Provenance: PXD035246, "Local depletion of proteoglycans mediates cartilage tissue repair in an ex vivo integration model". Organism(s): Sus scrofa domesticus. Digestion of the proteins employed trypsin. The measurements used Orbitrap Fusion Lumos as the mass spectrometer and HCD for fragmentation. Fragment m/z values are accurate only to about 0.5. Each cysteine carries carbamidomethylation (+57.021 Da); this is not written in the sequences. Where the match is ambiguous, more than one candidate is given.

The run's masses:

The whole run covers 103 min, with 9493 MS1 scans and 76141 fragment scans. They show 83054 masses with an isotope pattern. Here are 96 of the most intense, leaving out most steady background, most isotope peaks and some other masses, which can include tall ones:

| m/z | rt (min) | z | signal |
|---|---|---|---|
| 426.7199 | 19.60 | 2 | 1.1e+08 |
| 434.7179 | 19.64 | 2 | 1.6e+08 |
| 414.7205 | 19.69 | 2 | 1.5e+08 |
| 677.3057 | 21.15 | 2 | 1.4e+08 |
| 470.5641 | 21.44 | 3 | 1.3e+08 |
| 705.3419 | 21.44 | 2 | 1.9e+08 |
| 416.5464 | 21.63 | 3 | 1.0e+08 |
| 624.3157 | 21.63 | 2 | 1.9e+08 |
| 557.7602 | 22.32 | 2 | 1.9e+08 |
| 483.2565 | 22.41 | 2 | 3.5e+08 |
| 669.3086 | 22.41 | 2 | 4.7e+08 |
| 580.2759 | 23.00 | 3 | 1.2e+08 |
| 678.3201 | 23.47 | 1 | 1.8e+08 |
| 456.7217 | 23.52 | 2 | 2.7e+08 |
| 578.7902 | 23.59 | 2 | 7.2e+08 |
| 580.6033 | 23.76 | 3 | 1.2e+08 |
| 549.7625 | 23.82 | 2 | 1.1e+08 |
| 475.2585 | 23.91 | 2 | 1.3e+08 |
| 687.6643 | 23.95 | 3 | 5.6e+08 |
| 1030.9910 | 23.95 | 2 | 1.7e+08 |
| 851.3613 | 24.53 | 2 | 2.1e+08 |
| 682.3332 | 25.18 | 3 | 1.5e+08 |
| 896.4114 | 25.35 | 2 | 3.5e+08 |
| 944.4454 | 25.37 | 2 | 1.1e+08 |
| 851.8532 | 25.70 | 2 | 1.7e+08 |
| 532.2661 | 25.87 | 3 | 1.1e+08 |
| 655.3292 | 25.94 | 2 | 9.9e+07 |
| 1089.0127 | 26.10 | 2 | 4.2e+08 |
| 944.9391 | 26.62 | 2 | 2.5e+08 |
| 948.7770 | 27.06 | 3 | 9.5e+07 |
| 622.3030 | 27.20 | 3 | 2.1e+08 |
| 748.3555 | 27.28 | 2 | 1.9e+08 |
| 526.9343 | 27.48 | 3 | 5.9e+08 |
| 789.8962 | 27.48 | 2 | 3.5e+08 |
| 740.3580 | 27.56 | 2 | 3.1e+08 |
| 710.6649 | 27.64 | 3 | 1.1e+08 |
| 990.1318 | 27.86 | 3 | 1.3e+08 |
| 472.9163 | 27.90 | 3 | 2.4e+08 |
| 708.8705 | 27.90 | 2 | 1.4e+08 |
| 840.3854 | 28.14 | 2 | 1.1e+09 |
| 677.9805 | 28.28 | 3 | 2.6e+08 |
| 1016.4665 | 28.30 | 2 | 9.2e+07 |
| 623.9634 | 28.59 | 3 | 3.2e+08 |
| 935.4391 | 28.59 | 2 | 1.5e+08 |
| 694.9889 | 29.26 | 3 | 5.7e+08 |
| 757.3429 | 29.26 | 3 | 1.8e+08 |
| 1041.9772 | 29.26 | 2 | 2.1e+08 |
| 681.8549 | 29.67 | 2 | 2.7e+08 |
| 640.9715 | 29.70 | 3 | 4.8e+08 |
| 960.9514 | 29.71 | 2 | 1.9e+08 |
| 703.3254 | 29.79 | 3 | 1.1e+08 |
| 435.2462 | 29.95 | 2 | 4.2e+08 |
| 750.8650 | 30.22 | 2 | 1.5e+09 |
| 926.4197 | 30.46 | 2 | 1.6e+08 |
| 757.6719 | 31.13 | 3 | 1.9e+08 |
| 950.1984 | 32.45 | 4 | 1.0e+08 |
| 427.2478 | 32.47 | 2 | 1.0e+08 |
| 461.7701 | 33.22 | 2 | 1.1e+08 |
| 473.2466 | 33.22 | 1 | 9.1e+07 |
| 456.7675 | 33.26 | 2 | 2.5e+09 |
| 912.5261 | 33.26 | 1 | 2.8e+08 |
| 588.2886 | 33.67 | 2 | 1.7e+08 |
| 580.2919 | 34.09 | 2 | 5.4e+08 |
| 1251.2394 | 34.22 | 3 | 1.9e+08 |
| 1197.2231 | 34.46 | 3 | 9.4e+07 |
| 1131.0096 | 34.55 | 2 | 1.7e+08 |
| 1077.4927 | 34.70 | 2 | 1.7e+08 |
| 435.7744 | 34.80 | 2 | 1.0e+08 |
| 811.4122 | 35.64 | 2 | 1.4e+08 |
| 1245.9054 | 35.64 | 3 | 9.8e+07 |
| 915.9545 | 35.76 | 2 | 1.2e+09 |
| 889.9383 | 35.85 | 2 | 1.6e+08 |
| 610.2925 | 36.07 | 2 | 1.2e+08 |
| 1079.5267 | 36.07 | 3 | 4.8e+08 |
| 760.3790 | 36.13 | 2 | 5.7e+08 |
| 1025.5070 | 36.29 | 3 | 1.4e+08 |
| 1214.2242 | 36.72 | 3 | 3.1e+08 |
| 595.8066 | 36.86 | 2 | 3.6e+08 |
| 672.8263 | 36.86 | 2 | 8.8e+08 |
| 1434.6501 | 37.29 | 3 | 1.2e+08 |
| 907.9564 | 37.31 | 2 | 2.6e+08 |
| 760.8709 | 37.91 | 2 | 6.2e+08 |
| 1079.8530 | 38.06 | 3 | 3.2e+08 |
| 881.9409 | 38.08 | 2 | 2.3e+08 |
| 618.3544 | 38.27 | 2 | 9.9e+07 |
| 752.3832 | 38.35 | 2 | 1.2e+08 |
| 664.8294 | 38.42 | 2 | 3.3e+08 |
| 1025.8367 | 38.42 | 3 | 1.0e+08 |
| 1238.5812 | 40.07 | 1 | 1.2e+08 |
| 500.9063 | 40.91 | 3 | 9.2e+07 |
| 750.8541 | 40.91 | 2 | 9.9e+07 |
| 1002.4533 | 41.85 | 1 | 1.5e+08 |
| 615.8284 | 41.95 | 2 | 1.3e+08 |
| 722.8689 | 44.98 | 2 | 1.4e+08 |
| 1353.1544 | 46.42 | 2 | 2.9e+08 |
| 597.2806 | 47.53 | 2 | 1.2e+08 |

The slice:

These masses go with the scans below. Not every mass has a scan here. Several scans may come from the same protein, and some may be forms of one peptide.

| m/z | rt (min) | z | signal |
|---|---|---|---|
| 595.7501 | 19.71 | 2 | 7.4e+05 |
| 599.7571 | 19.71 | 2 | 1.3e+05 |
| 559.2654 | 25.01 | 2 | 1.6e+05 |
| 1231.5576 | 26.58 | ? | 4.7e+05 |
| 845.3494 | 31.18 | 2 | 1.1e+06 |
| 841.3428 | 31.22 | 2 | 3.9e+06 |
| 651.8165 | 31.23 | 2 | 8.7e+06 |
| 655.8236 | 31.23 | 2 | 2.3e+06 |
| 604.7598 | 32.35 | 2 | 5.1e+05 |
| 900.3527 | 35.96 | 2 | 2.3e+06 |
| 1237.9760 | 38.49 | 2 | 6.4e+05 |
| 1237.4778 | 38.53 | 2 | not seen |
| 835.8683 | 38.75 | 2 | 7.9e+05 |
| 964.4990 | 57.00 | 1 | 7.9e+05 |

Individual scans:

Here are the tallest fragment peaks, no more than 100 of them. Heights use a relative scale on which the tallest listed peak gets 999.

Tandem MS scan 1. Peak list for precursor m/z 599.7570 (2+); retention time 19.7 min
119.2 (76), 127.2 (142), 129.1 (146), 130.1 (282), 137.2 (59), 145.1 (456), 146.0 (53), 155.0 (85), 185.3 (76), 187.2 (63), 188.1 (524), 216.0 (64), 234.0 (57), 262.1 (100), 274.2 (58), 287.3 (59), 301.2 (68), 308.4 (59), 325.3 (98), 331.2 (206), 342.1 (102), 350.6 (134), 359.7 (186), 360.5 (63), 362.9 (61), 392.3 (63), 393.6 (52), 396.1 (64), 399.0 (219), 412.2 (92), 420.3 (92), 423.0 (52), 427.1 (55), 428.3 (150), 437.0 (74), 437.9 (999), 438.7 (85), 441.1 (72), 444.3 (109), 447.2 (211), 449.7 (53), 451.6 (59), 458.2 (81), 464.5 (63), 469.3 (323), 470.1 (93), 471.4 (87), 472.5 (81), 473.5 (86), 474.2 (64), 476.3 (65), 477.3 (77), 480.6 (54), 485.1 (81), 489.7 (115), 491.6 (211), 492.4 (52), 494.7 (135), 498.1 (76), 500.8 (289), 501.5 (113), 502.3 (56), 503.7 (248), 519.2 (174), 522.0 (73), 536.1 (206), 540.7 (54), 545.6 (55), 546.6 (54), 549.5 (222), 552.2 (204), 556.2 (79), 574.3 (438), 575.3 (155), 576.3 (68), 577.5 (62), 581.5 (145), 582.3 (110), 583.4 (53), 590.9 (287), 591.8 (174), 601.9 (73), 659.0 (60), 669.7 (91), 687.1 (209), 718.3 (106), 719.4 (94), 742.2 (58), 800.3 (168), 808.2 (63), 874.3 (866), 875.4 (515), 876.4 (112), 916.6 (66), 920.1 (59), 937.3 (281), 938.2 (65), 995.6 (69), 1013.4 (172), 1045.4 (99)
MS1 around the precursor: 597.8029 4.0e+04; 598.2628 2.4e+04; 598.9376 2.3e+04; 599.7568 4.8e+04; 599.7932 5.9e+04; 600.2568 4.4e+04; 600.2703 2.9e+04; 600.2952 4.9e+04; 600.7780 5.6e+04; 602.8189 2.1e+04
Explained peaks: y1+ = 155.0; a2+ = 234.0; b2+ = 262.1; b3+ = 399.0; y7++ = 469.3; parent-H2O++ = 590.9; y5+ = 687.1; y6+ = 800.3; y7+ = 937.3; y7+ 13C = 938.2
Matches:
1. TCHIQECDK[Label:13C(6)15N(2)], very low, 30%
Protein: Thrombospondin-1 (THBS1, A0A8D1EM25), if the peptide is right

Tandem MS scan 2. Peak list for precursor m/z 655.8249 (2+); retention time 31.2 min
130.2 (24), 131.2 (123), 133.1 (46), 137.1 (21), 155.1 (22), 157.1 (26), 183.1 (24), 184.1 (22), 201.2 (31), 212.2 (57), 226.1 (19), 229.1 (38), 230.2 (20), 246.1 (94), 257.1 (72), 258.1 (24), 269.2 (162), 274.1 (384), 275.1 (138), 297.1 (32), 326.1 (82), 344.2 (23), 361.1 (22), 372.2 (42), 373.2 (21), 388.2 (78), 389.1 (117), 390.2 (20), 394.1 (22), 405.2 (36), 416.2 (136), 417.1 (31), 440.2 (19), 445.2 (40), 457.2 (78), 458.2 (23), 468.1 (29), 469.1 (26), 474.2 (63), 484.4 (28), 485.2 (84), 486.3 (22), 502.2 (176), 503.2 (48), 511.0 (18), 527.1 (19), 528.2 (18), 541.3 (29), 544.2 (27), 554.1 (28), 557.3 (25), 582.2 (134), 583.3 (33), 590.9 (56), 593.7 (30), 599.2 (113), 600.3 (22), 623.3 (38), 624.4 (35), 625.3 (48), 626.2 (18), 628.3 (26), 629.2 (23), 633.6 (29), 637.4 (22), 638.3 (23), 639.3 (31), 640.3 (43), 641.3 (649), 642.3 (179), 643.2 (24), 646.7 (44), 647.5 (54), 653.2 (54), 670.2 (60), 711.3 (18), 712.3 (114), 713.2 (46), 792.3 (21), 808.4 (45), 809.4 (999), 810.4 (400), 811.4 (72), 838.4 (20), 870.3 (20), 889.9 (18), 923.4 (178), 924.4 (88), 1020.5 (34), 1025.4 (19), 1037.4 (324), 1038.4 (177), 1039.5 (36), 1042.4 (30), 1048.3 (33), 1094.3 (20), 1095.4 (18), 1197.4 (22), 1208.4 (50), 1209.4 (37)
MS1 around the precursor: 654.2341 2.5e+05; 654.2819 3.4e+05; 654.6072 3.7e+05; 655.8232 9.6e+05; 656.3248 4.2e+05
Explained peaks: y1-H2O+ = 137.1; y1+ = 155.1; y2+ = 212.2; a2+ = 246.1; y3+ = 269.2; b2+ = 274.1; b3+ = 388.2; y8++ = 405.2; y4+ = 416.2; y4+ 13C = 417.1; a4+ = 474.2; b4-NH3+ = 485.2; b4-NH3+ 13C = 486.3; b4+ = 502.2; b4+ 13C = 503.2; b5-NH3+ = 582.2; b5-NH3+ 13C = 583.3; b5+ = 599.2; b5+ 13C = 600.3; y6-H2O+ = 623.3; y6+ = 641.3; y6+ 13C = 642.3; b6-NH3+ = 653.2; b6+ = 670.2; y7+ = 712.3; y7+ 13C = 713.2; y8-NH3+ = 792.3; y8+ = 809.4; y8+ 13C = 810.4; y9+ = 923.4; y9+ 13C = 924.4; y10-NH3+ = 1020.5; y10+ = 1037.4; y10+ 13C = 1038.4; b9+ = 1042.4; y11+ = 1197.4
Matches:
1. LCNNPAPQFGGK[Label:13C(6)15N(2)], high, 99%
Protein: Thrombospondin-1 (THBS1, A0A8D1EM25)

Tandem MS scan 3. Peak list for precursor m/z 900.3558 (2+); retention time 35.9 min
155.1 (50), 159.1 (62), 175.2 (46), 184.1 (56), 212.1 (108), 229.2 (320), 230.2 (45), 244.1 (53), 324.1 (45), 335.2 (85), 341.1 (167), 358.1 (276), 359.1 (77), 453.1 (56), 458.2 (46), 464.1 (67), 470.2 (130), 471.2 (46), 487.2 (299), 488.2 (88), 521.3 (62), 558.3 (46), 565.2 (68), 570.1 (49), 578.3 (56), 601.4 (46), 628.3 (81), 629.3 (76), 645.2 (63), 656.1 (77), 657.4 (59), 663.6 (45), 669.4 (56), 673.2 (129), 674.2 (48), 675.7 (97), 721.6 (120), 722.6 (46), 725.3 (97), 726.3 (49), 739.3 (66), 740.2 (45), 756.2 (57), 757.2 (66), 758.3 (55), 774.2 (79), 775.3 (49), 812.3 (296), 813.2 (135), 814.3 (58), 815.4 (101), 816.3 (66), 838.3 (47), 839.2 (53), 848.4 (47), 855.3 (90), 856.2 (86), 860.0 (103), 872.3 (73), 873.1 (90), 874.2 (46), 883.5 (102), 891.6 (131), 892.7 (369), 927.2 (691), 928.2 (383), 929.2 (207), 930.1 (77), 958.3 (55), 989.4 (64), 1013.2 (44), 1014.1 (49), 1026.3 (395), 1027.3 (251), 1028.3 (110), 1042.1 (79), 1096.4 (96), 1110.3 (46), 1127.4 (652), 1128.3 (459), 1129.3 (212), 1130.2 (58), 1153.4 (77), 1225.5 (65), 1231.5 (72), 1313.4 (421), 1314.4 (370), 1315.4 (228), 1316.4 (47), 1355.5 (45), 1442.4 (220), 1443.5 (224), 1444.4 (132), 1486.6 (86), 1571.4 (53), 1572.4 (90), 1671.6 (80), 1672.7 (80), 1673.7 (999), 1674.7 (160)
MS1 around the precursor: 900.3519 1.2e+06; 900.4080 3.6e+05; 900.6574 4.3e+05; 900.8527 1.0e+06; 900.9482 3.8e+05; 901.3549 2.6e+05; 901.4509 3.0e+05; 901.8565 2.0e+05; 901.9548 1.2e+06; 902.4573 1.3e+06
Explained peaks: immonium W = 159.1; y1+ = 175.2; b2-NH3+ = 212.1; b2+ = 229.2; y2+ = 335.2; b3-NH3+ = 341.1; b3+ = 358.1; b3+ 13C = 359.1; y3+ = 464.1; b4-NH3+ = 470.2; b4-NH3+ 13C = 471.2; b4+ = 487.2; b4+ 13C = 488.2; y4+ = 565.2; a5+ = 645.2; b5-NH3+ = 656.1; y10++ = 657.4; b5+ = 673.2; b5+ 13C = 674.2; y5+ = 725.3; y5+ 13C = 726.3; b6-H2O+ = 756.2; b6-NH3+ = 757.2; b6+ = 774.2; b6+ 13C = 775.3; y6+ = 812.3; y6+ 13C = 813.2; b7-H2O+ = 855.3; b7+ = 873.1; b7+ 13C = 874.2; parent-H2O++ = 891.6; y7+ = 927.2; y7+ 13C = 928.2; y8+ = 1026.3; y8+ 13C = 1027.3; y9-NH3+ = 1110.3; y9+ = 1127.4; y9+ 13C = 1128.3; y10+ = 1313.4; y10+ 13C = 1314.4; y11+ = 1442.4; y11+ 13C = 1443.5
Matches:
1. NNEEWTVDSCTECR, high, 99%
Protein: Thrombospondin-1 (THBS1, A0A8D1EM25)

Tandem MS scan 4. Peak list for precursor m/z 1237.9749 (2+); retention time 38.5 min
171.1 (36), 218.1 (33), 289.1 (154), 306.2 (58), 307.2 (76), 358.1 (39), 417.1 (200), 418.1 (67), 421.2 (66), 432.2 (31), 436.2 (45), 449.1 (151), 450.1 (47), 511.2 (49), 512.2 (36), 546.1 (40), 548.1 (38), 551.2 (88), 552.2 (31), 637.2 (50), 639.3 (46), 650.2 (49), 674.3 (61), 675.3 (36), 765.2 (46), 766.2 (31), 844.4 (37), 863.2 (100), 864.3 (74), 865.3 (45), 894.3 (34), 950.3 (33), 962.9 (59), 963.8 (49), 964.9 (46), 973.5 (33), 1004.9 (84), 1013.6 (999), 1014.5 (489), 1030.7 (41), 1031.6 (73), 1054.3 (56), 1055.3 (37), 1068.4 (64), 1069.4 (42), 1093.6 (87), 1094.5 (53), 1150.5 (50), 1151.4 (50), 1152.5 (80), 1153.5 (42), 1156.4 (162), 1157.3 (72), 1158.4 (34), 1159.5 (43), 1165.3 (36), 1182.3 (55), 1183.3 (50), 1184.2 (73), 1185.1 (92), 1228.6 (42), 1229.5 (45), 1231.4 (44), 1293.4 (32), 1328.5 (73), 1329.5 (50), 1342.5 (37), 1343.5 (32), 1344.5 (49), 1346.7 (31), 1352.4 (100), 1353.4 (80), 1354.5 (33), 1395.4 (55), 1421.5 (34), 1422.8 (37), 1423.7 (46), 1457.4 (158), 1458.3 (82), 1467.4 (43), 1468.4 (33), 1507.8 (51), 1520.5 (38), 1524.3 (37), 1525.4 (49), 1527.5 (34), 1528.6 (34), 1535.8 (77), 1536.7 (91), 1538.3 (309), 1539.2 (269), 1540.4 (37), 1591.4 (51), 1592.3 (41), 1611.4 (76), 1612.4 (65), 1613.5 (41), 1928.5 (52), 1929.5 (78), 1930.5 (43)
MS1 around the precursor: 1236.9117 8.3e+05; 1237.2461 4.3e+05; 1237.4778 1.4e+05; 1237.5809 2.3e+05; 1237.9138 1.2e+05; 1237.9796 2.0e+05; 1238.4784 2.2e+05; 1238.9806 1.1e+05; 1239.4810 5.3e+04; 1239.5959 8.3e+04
Explained peaks: b2+ = 218.1; b3+ = 289.1; y2+ = 307.2; a4+ = 421.2; y3+ = 436.2; b4+ = 449.1; b4+ 13C = 450.1; b5+ = 546.1; y4+ = 551.2; y4+ 13C = 552.2; y5+ = 650.2; y6+ = 765.2; b8+ = 863.2; y7+ = 894.3; b9+ = 950.3; y18-H2O++ or y18-NH3++ = 1004.9; y18++ = 1013.6; y8+ = 1054.3; y8+ 13C = 1055.3; y19++ = 1093.6; y9-NH3+ = 1165.3; y9+ = 1182.3; y9+ 13C = 1183.3; y11+ = 1352.4; y11+ 13C = 1353.4; y12+ = 1467.4; y12+ 13C = 1468.4
Matches:
1. CGACPPGYSGN[Deamidated]GIQCEDVDECK as its M+1 isotope, medium, 80%
2. CGACPPGYSGNGIQ[Deamidated]CEDVDECK as its M+1 isotope, very low, 5%
Protein: Thrombospondin-1 (THBS1, A0A8D1EM25)

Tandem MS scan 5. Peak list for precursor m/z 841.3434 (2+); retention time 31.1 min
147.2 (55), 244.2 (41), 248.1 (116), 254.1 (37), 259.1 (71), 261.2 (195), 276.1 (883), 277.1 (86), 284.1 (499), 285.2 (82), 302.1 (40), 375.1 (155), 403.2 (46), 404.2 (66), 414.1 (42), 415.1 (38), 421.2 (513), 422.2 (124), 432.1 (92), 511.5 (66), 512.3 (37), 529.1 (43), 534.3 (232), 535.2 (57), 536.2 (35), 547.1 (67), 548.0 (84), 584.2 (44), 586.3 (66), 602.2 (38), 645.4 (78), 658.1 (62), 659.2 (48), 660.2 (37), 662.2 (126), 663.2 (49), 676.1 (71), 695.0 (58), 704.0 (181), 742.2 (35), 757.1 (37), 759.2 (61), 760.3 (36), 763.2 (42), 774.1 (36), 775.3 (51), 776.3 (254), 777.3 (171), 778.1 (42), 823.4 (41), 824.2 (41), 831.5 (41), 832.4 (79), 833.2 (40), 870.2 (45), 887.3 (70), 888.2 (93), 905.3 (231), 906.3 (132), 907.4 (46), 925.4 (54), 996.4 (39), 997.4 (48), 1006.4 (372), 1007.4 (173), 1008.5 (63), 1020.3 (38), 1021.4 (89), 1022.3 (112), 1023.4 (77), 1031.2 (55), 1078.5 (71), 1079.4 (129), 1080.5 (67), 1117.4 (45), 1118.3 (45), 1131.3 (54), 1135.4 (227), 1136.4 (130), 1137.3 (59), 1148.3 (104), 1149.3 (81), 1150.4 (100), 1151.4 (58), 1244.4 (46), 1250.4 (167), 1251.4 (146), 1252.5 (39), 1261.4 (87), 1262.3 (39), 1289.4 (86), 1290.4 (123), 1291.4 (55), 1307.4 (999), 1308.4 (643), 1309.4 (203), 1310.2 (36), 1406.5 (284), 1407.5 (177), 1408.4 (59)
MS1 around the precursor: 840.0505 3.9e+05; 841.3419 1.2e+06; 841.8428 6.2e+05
Explained peaks: y1+ = 147.2; y2-NH3+ = 244.2; a2+ = 248.1; y2+ = 261.2; b2+ = 276.1; b3+ = 375.1; y3-H2O+ = 403.2; b4-H2O+ = 414.1; y3+ = 421.2; y3+ 13C = 422.2; b4+ = 432.1; b5-H2O+ = 529.1; y4+ = 534.3; y4+ 13C = 535.2; b5+ = 547.1; b6-H2O+ = 658.1; y5+ = 662.2; y5+ 13C = 663.2; b6+ = 676.1; y12++ = 704.0; y6+ = 776.3; y7-H2O+ = 887.3; b8-H2O+ = 888.2; y7+ = 905.3; y8+ = 1006.4; y8+ 13C = 1007.4; b9+ = 1020.3; y9-H2O+ = 1117.4; b10-NH3+ = 1131.3; y9+ = 1135.4; y9+ 13C = 1136.4; b10+ = 1148.3; b10+ 13C = 1149.3; b11-NH3+ = 1244.4; y10+ = 1250.4; y10+ 13C = 1251.4; b11+ = 1261.4; b11+ 13C = 1262.3; y11+ = 1307.4; y11+ 13C = 1308.4; y12+ = 1406.5; y12+ 13C = 1407.5
Matches:
1. DCVGDETENQICNK, high, 99%
Protein: Thrombospondin-1 (THBS1, A0A8D1EM25)

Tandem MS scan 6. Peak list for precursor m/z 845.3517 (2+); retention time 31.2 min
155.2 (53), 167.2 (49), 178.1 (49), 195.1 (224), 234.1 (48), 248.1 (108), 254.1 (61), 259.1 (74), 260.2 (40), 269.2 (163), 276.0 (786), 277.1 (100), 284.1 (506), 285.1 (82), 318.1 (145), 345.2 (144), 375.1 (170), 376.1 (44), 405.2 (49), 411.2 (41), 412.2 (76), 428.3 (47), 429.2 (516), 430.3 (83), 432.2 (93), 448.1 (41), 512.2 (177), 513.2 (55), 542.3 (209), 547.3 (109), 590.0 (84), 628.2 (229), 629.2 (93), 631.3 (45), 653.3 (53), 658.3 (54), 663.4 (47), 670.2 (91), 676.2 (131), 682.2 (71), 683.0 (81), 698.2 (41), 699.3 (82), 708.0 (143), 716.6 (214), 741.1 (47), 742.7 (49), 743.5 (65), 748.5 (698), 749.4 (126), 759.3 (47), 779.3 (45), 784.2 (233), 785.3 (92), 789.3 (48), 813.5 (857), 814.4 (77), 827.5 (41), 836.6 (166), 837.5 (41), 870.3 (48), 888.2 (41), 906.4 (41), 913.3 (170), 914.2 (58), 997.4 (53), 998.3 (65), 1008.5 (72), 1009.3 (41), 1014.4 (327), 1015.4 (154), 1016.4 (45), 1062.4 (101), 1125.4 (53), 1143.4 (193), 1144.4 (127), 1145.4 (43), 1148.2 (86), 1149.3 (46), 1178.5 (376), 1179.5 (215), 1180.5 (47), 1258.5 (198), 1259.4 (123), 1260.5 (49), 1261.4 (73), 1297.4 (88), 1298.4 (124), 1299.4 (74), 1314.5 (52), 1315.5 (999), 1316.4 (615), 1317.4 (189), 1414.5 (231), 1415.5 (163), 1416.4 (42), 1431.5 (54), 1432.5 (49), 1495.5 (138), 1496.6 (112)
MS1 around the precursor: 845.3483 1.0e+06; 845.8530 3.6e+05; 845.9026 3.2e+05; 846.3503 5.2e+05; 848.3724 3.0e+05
Compared with scan 5, this peptide measures about 8.02 Da heavier. The peaks in common include that scan's b2+, b3+, b4+, b5+, b6+, b10+ and b11+. Moved by the same mass: that scan's y1+ to 155.2, y2+ to 269.2, y3+ to 429.2, y4+ to 542.3, y5+ to 670.2.
Explained peaks: y1+ = 155.2; a2+ = 248.1; y2+ = 269.2; b2+ = 276.0; b3+ = 375.1; b3+ 13C = 376.1; y3-H2O+ = 411.2; y3-NH3+ = 412.2; y3+ = 429.2; y3+ 13C = 430.3; b4+ = 432.2; y4+ = 542.3; b5+ = 547.3; y5-NH3+ = 653.3; y5+ = 670.2; b6+ = 676.2; y12++ = 708.0; b7-H2O+ = 759.3; y6+ = 784.2; y6+ 13C = 785.3; b8-H2O+ = 888.2; b8+ = 906.4; y7+ = 913.3; y7+ 13C = 914.2; y8-NH3+ = 997.4; y8+ = 1014.4; y8+ 13C = 1015.4; y9-H2O+ = 1125.4; y9+ = 1143.4; y9+ 13C = 1144.4; b10+ = 1148.2; b10+ 13C = 1149.3; y10+ = 1258.5; y10+ 13C = 1259.4; b11+ = 1261.4; y11-H2O+ = 1297.4; y11-NH3+ = 1298.4; y11-NH3+ 13C = 1299.4; y11+ = 1315.5; y11+ 13C = 1316.4; y12+ = 1414.5; y12+ 13C = 1415.5
Matches:
1. DCVGDETENQICNK[Label:13C(6)15N(2)], high, 99%
Protein: Thrombospondin-1 (THBS1, A0A8D1EM25)

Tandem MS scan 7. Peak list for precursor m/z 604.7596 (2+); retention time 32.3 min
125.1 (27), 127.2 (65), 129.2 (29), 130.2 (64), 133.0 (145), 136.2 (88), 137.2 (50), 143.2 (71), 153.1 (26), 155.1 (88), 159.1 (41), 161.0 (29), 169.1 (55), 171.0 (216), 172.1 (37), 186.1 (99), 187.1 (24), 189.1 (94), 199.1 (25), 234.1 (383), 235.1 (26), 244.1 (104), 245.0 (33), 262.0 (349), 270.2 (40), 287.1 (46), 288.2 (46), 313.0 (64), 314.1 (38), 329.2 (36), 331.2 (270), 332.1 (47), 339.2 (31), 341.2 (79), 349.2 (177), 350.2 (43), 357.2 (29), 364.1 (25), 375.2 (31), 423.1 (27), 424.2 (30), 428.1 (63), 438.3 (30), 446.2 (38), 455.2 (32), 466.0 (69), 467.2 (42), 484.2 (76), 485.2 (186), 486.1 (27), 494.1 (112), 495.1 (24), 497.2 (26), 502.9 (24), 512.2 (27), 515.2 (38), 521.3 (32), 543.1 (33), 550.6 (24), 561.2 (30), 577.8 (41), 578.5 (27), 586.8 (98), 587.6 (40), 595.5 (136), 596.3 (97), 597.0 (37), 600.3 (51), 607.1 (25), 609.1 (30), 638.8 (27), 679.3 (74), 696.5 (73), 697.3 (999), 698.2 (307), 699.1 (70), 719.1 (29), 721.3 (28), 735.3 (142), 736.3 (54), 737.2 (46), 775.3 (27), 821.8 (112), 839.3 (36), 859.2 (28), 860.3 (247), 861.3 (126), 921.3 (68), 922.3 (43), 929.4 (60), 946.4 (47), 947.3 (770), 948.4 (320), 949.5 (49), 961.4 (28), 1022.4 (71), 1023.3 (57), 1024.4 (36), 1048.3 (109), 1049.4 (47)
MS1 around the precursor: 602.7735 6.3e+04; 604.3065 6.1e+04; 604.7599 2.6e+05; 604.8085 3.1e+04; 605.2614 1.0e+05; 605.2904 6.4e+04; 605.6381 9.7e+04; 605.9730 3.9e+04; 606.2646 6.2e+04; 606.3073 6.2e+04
Explained peaks: a1+ = 133.0; immonium Y = 136.2; y1+ = 155.1; immonium W = 159.1; a2+ = 234.1; b2-H2O+ = 244.1; b2+ = 262.0; b3-H2O+ = 331.2; y2+ = 341.2; b3+ or y6++ = 349.2; y3+ = 428.1; a4+ = 484.2; y4+ = 485.2; y4+ 13C = 486.1; b4-H2O+ = 494.1; b4+ = 512.2; parent-H2O++ = 595.5; y5+ = 600.3; b5+ = 609.1; y6-H2O+ = 679.3; y6+ = 697.3; y6+ 13C = 698.2; y7+ = 860.3; y7+ 13C = 861.3; y8-H2O+ = 929.4; y8+ = 947.3; y8+ 13C = 948.4; y9+ = 1048.3; y9+ 13C = 1049.4
Matches:
1. CTSYPDGSWK[Label:13C(6)15N(2)], high, 99%
Protein: Thrombospondin-1 (THBS1, A0A8D1EM25)

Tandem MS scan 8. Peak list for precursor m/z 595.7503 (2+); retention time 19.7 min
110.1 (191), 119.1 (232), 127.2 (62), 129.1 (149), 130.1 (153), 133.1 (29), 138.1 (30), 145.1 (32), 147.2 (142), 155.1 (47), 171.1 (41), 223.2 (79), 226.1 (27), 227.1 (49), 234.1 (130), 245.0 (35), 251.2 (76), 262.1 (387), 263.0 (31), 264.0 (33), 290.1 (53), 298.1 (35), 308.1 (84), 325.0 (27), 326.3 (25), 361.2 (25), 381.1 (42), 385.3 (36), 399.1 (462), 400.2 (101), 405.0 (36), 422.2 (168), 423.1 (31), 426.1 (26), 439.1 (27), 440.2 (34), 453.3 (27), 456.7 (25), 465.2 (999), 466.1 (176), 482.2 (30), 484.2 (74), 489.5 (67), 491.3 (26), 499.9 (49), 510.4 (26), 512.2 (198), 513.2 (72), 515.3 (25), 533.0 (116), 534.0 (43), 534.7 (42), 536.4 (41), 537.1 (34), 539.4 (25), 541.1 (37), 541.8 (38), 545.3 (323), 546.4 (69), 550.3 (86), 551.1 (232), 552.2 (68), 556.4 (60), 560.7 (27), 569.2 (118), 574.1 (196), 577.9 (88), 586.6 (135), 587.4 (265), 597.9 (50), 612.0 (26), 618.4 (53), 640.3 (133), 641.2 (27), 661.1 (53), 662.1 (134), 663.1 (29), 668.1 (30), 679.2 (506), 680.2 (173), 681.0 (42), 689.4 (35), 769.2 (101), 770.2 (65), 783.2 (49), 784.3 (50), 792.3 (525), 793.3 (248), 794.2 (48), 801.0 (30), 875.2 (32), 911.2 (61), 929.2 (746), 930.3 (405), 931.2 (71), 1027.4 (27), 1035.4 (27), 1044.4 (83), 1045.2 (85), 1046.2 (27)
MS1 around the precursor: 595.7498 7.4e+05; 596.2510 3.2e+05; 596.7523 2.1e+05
Explained peaks: immonium H = 110.1; y1-H2O+ = 129.1; y1-NH3+ = 130.1; y1+ = 147.2; a2+ = 234.1; y2+ or b2+ = 262.1; b3-H2O+ = 381.1; b3+ = 399.1; b3+ 13C = 400.2; y3+ = 422.2; y3+ 13C = 423.1; y7++ or b7++ = 465.2; a4+ = 484.2; b4+ = 512.2; b4+ 13C = 513.2; y8++ = 545.3; y4+ = 551.1; y4+ 13C = 552.2; parent-H2O++ = 586.6; b5+ = 640.3; b5+ 13C = 641.2; y5-NH3+ = 662.1; y5-NH3+ 13C = 663.1; y5+ = 679.2; y5+ 13C = 680.2; b6+ = 769.2; b6+ 13C = 770.2; y6+ = 792.3; y6+ 13C = 793.3; y7+ or b7+ = 929.2; b8-NH3+ = 1027.4; b8+ = 1044.4
Matches:
1. TCHIQECDK, high, 99%
Protein: Thrombospondin-1 (THBS1, A0A8D1EM25)

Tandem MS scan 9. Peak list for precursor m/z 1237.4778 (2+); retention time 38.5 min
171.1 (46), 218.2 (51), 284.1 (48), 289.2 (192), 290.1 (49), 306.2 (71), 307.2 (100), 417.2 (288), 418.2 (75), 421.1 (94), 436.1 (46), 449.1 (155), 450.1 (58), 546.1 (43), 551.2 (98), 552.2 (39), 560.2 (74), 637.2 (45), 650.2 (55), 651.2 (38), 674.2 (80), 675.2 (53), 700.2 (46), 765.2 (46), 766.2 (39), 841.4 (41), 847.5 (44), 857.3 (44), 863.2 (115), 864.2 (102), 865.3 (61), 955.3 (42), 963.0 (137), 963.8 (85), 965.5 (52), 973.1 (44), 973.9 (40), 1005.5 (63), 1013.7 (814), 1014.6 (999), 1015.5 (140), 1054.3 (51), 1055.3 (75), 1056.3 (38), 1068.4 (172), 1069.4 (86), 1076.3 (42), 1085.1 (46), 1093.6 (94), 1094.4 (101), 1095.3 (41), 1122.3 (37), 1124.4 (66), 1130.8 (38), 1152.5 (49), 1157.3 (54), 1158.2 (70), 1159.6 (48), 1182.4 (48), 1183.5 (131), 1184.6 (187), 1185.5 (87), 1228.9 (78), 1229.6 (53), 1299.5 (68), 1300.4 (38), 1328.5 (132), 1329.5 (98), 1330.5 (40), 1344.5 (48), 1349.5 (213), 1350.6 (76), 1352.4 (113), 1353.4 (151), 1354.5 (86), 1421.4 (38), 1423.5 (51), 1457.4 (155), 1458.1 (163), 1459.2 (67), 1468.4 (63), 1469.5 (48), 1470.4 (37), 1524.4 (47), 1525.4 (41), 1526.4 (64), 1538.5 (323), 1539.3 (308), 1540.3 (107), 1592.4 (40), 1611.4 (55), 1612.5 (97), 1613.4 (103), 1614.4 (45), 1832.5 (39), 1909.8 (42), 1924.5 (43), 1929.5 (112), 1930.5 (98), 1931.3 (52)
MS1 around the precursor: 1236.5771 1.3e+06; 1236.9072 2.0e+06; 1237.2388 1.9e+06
Explained peaks: b2+ = 218.2; b3+ or y2-H2O+ = 289.2; y2+ = 307.2; a4+ = 421.1; y3+ = 436.1; b4+ = 449.1; b4+ 13C = 450.1; b5+ = 546.1; y4+ = 551.2; y4+ 13C = 552.2; y5+ = 650.2; b7+ = 700.2; y6+ = 765.2; b8+ = 863.2; y18++ = 1013.7; y8+ = 1054.3; y19++ = 1093.6; a11+ = 1094.4; b11+ = 1122.3; y9+ = 1182.4; y11+ = 1352.4; y14+ = 1611.4
Matches:
1. CGACPPGYSGN[Deamidated]GIQCEDVDECK, fairly high, 85%
2. CGACPPGYSGNGIQ[Deamidated]CEDVDECK, very low, 10%
These differ only in where the modification sits.
Protein: Thrombospondin-1 (THBS1, A0A8D1EM25)

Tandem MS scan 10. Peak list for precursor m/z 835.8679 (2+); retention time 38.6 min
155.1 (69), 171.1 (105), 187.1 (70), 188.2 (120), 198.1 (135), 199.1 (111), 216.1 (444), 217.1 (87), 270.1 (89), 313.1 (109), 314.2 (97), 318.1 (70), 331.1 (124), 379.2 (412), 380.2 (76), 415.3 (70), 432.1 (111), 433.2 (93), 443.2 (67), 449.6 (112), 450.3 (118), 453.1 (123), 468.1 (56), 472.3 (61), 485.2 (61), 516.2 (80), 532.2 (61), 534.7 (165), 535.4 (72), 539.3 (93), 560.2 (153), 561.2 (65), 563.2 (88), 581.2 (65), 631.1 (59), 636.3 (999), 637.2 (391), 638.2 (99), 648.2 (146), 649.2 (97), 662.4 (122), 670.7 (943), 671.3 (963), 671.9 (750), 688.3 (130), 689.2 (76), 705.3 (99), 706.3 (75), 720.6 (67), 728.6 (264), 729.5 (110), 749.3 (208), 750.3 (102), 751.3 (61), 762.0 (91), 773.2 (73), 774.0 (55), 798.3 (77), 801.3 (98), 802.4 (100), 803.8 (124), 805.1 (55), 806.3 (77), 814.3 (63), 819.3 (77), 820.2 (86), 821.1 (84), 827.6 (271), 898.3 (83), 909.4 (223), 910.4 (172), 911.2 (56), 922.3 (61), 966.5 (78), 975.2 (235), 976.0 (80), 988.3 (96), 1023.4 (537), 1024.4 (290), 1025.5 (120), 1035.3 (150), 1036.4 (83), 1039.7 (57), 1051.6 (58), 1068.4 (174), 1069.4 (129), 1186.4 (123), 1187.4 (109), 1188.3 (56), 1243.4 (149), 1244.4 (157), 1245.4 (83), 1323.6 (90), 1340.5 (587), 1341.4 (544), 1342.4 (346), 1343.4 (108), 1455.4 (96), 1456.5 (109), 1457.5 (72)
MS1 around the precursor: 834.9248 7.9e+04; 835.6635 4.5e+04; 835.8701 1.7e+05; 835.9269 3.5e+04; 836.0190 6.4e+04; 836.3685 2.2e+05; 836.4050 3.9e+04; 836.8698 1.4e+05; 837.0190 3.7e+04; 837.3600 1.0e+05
Explained peaks: a2+ = 188.2; b2-H2O+ = 198.1; b2+ = 216.1; b3+ = 331.1; y3+ = 379.2; y3+ 13C = 380.2; b5-NH3+ = 468.1; b5+ = 485.2; y4+ = 539.3; b6-NH3+ = 631.1; y5+ = 636.3; y5+ 13C = 637.2; b6+ = 648.2; y11++ = 671.3; y6+ = 749.3; y6+ 13C = 750.3; y7+ = 909.4; b8+ = 922.3; y8+ = 1023.4; y8+ 13C = 1024.4; b9+ = 1035.3; b9+ 13C = 1036.4; y9+ = 1186.4; y9+ 13C = 1187.4; y10+ = 1243.4; y11+ = 1340.5; y11+ 13C = 1341.4; y12+ = 1455.4; y12+ 13C = 1456.5
Matches:
1. NTDPGYNCLPCPPR[Label:13C(6)15N(4)], high, 99%
Protein: Thrombospondin-1 (THBS1, A0A8D1EM25)

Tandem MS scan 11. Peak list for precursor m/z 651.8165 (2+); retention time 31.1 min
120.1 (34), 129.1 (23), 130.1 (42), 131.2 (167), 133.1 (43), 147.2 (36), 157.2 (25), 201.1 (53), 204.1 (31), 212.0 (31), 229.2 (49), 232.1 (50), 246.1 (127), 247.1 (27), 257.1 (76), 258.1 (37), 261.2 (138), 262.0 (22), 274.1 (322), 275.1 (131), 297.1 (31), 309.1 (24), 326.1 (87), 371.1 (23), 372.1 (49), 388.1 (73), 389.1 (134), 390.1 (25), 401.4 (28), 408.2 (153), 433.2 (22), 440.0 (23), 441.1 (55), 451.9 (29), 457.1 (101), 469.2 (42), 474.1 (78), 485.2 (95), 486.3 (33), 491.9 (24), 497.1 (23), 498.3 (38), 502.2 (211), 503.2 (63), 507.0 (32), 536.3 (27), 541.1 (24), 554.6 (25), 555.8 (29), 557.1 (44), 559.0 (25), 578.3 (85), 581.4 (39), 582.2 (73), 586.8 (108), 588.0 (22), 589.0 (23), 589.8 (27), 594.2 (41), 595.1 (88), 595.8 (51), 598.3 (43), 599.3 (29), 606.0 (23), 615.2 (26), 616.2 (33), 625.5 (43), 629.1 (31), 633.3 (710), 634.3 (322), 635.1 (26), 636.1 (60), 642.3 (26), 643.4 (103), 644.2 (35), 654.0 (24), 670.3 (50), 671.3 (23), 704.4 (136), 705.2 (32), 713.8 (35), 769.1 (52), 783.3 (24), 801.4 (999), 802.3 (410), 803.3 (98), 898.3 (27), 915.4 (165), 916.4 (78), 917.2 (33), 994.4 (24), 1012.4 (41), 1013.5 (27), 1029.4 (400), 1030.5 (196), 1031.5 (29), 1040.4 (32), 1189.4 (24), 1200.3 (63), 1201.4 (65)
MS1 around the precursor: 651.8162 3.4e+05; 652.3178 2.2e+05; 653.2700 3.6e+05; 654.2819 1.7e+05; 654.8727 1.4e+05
Relative to scan 2, this peptide measures about 8.02 Da lighter. Shared peaks include that scan's b2+, b3+, b4+ and b6+. Moved by the same mass: scan 2's y1+ to 147.2, y2+ to 204.1, y3+ to 261.2, y4+ to 408.2, y6+ to 633.3.
Explained peaks: immonium F = 120.1; y1-NH3+ = 130.1; y1+ = 147.2; y2+ = 204.1; a2+ = 246.1; y3+ = 261.2; b2+ = 274.1; b3-NH3+ = 371.1; b3+ = 388.1; y4+ = 408.2; a4+ = 474.1; b4-NH3+ = 485.2; b4-NH3+ 13C = 486.3; b4+ = 502.2; b4+ 13C = 503.2; y5+ = 536.3; b5-NH3+ = 582.2; y11++ = 595.1; y6-NH3+ = 616.2; y6+ = 633.3; y6+ 13C = 634.3; b6+ = 670.3; b6+ 13C = 671.3; y7+ = 704.4; y7+ 13C = 705.2; y8+ = 801.4; y8+ 13C = 802.3; y9+ = 915.4; y9+ 13C = 916.4; y10+ = 1029.4; y10+ 13C = 1030.5
Matches:
1. LCNNPAPQFGGK, high, 99%
Protein: Thrombospondin-1 (THBS1, A0A8D1EM25)

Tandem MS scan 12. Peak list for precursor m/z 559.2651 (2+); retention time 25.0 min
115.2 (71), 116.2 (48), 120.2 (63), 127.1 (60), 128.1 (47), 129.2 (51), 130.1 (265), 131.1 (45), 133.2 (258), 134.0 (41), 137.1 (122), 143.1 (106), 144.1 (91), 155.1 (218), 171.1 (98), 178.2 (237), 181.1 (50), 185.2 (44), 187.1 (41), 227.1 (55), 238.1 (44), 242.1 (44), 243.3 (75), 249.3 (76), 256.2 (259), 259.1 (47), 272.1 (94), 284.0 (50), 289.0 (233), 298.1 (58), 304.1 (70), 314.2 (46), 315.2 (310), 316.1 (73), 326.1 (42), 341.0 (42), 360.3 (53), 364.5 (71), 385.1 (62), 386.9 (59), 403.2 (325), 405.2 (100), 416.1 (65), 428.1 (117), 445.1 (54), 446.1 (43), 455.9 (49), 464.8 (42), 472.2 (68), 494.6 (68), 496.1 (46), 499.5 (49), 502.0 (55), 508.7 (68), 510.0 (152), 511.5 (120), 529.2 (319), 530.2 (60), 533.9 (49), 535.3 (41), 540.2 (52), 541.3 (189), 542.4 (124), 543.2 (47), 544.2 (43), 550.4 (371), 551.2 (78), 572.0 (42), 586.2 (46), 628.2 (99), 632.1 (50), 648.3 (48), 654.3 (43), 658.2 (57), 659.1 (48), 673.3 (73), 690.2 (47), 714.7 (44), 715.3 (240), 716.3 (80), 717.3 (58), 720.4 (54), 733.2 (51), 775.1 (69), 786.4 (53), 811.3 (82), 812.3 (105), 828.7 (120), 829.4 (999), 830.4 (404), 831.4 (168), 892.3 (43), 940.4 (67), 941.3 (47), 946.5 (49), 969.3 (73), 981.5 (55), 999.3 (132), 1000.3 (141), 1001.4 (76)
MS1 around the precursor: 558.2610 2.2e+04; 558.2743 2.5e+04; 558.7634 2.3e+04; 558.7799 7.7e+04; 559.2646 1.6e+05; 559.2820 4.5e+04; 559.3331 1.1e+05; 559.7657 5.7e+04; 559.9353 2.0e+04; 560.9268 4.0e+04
Explained peaks: y1-H2O+ = 137.1; y1+ = 155.1; y4-H2O++ = 256.2; b2-NH3+ = 272.1; b2+ = 289.0; y2-NH3+ = 298.1; y2+ = 315.2; b3-H2O+ = 385.1; b3+ = 403.2; y3+ = 428.1; b4-H2O+ = 472.2; y4+ = 529.2; y4+ 13C = 530.2; parent-H2O++ = 550.4; y5+ = 628.2; b6-NH3+ = 673.3; b6+ = 690.2; y6+ = 715.3; y6+ 13C = 716.3; y7-NH3+ = 812.3; y7+ = 829.4; y7+ 13C = 830.4; y8-NH3+ = 940.4; y8-NH3+ 13C = 941.3
Matches:
1. CQNSVTICK[Label:13C(6)15N(2)], high, 99%
Protein: Thrombospondin-1 (THBS1, A0A8D1EM25)

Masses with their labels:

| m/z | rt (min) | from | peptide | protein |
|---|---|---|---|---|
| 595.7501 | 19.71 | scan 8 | TCHIQECDK | THBS1 |
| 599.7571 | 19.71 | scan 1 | TCHIQECDK[Label:13C(6)15N(2)] (only a guess) | THBS1, if the peptide is right |
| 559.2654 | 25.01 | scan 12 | CQNSVTICK[Label:13C(6)15N(2)] | THBS1 |
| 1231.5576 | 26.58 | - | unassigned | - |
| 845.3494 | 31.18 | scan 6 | DCVGDETENQICNK[Label:13C(6)15N(2)] | THBS1 |
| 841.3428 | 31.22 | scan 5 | DCVGDETENQICNK | THBS1 |
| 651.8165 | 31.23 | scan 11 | LCNNPAPQFGGK | THBS1 |
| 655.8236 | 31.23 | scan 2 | LCNNPAPQFGGK[Label:13C(6)15N(2)] | THBS1 |
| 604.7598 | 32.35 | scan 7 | CTSYPDGSWK[Label:13C(6)15N(2)] | THBS1 |
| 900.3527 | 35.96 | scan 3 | NNEEWTVDSCTECR | THBS1 |
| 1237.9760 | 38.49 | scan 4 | CGACPPGYSGN[Deamidated]GIQCEDVDECK as its M+1 isotope (uncertain) | THBS1 |
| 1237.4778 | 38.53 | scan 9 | CGACPPGYSGN[Deamidated]GIQCEDVDECK (site uncertain) | THBS1 |
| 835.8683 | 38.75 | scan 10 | NTDPGYNCLPCPPR[Label:13C(6)15N(4)] | THBS1 |
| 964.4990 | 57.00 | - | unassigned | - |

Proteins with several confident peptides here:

- Scans 2, 3, 4, 5, 6, 7, 8, 9, 10, 11 and 12: 8 peptides of Thrombospondin-1 (THBS1, A0A8D1EM25). These scans cover residues 447-469, 542-550, 638-663, 682-713 and 730-743 of its 1290 residues. Scan 1 may belong here too.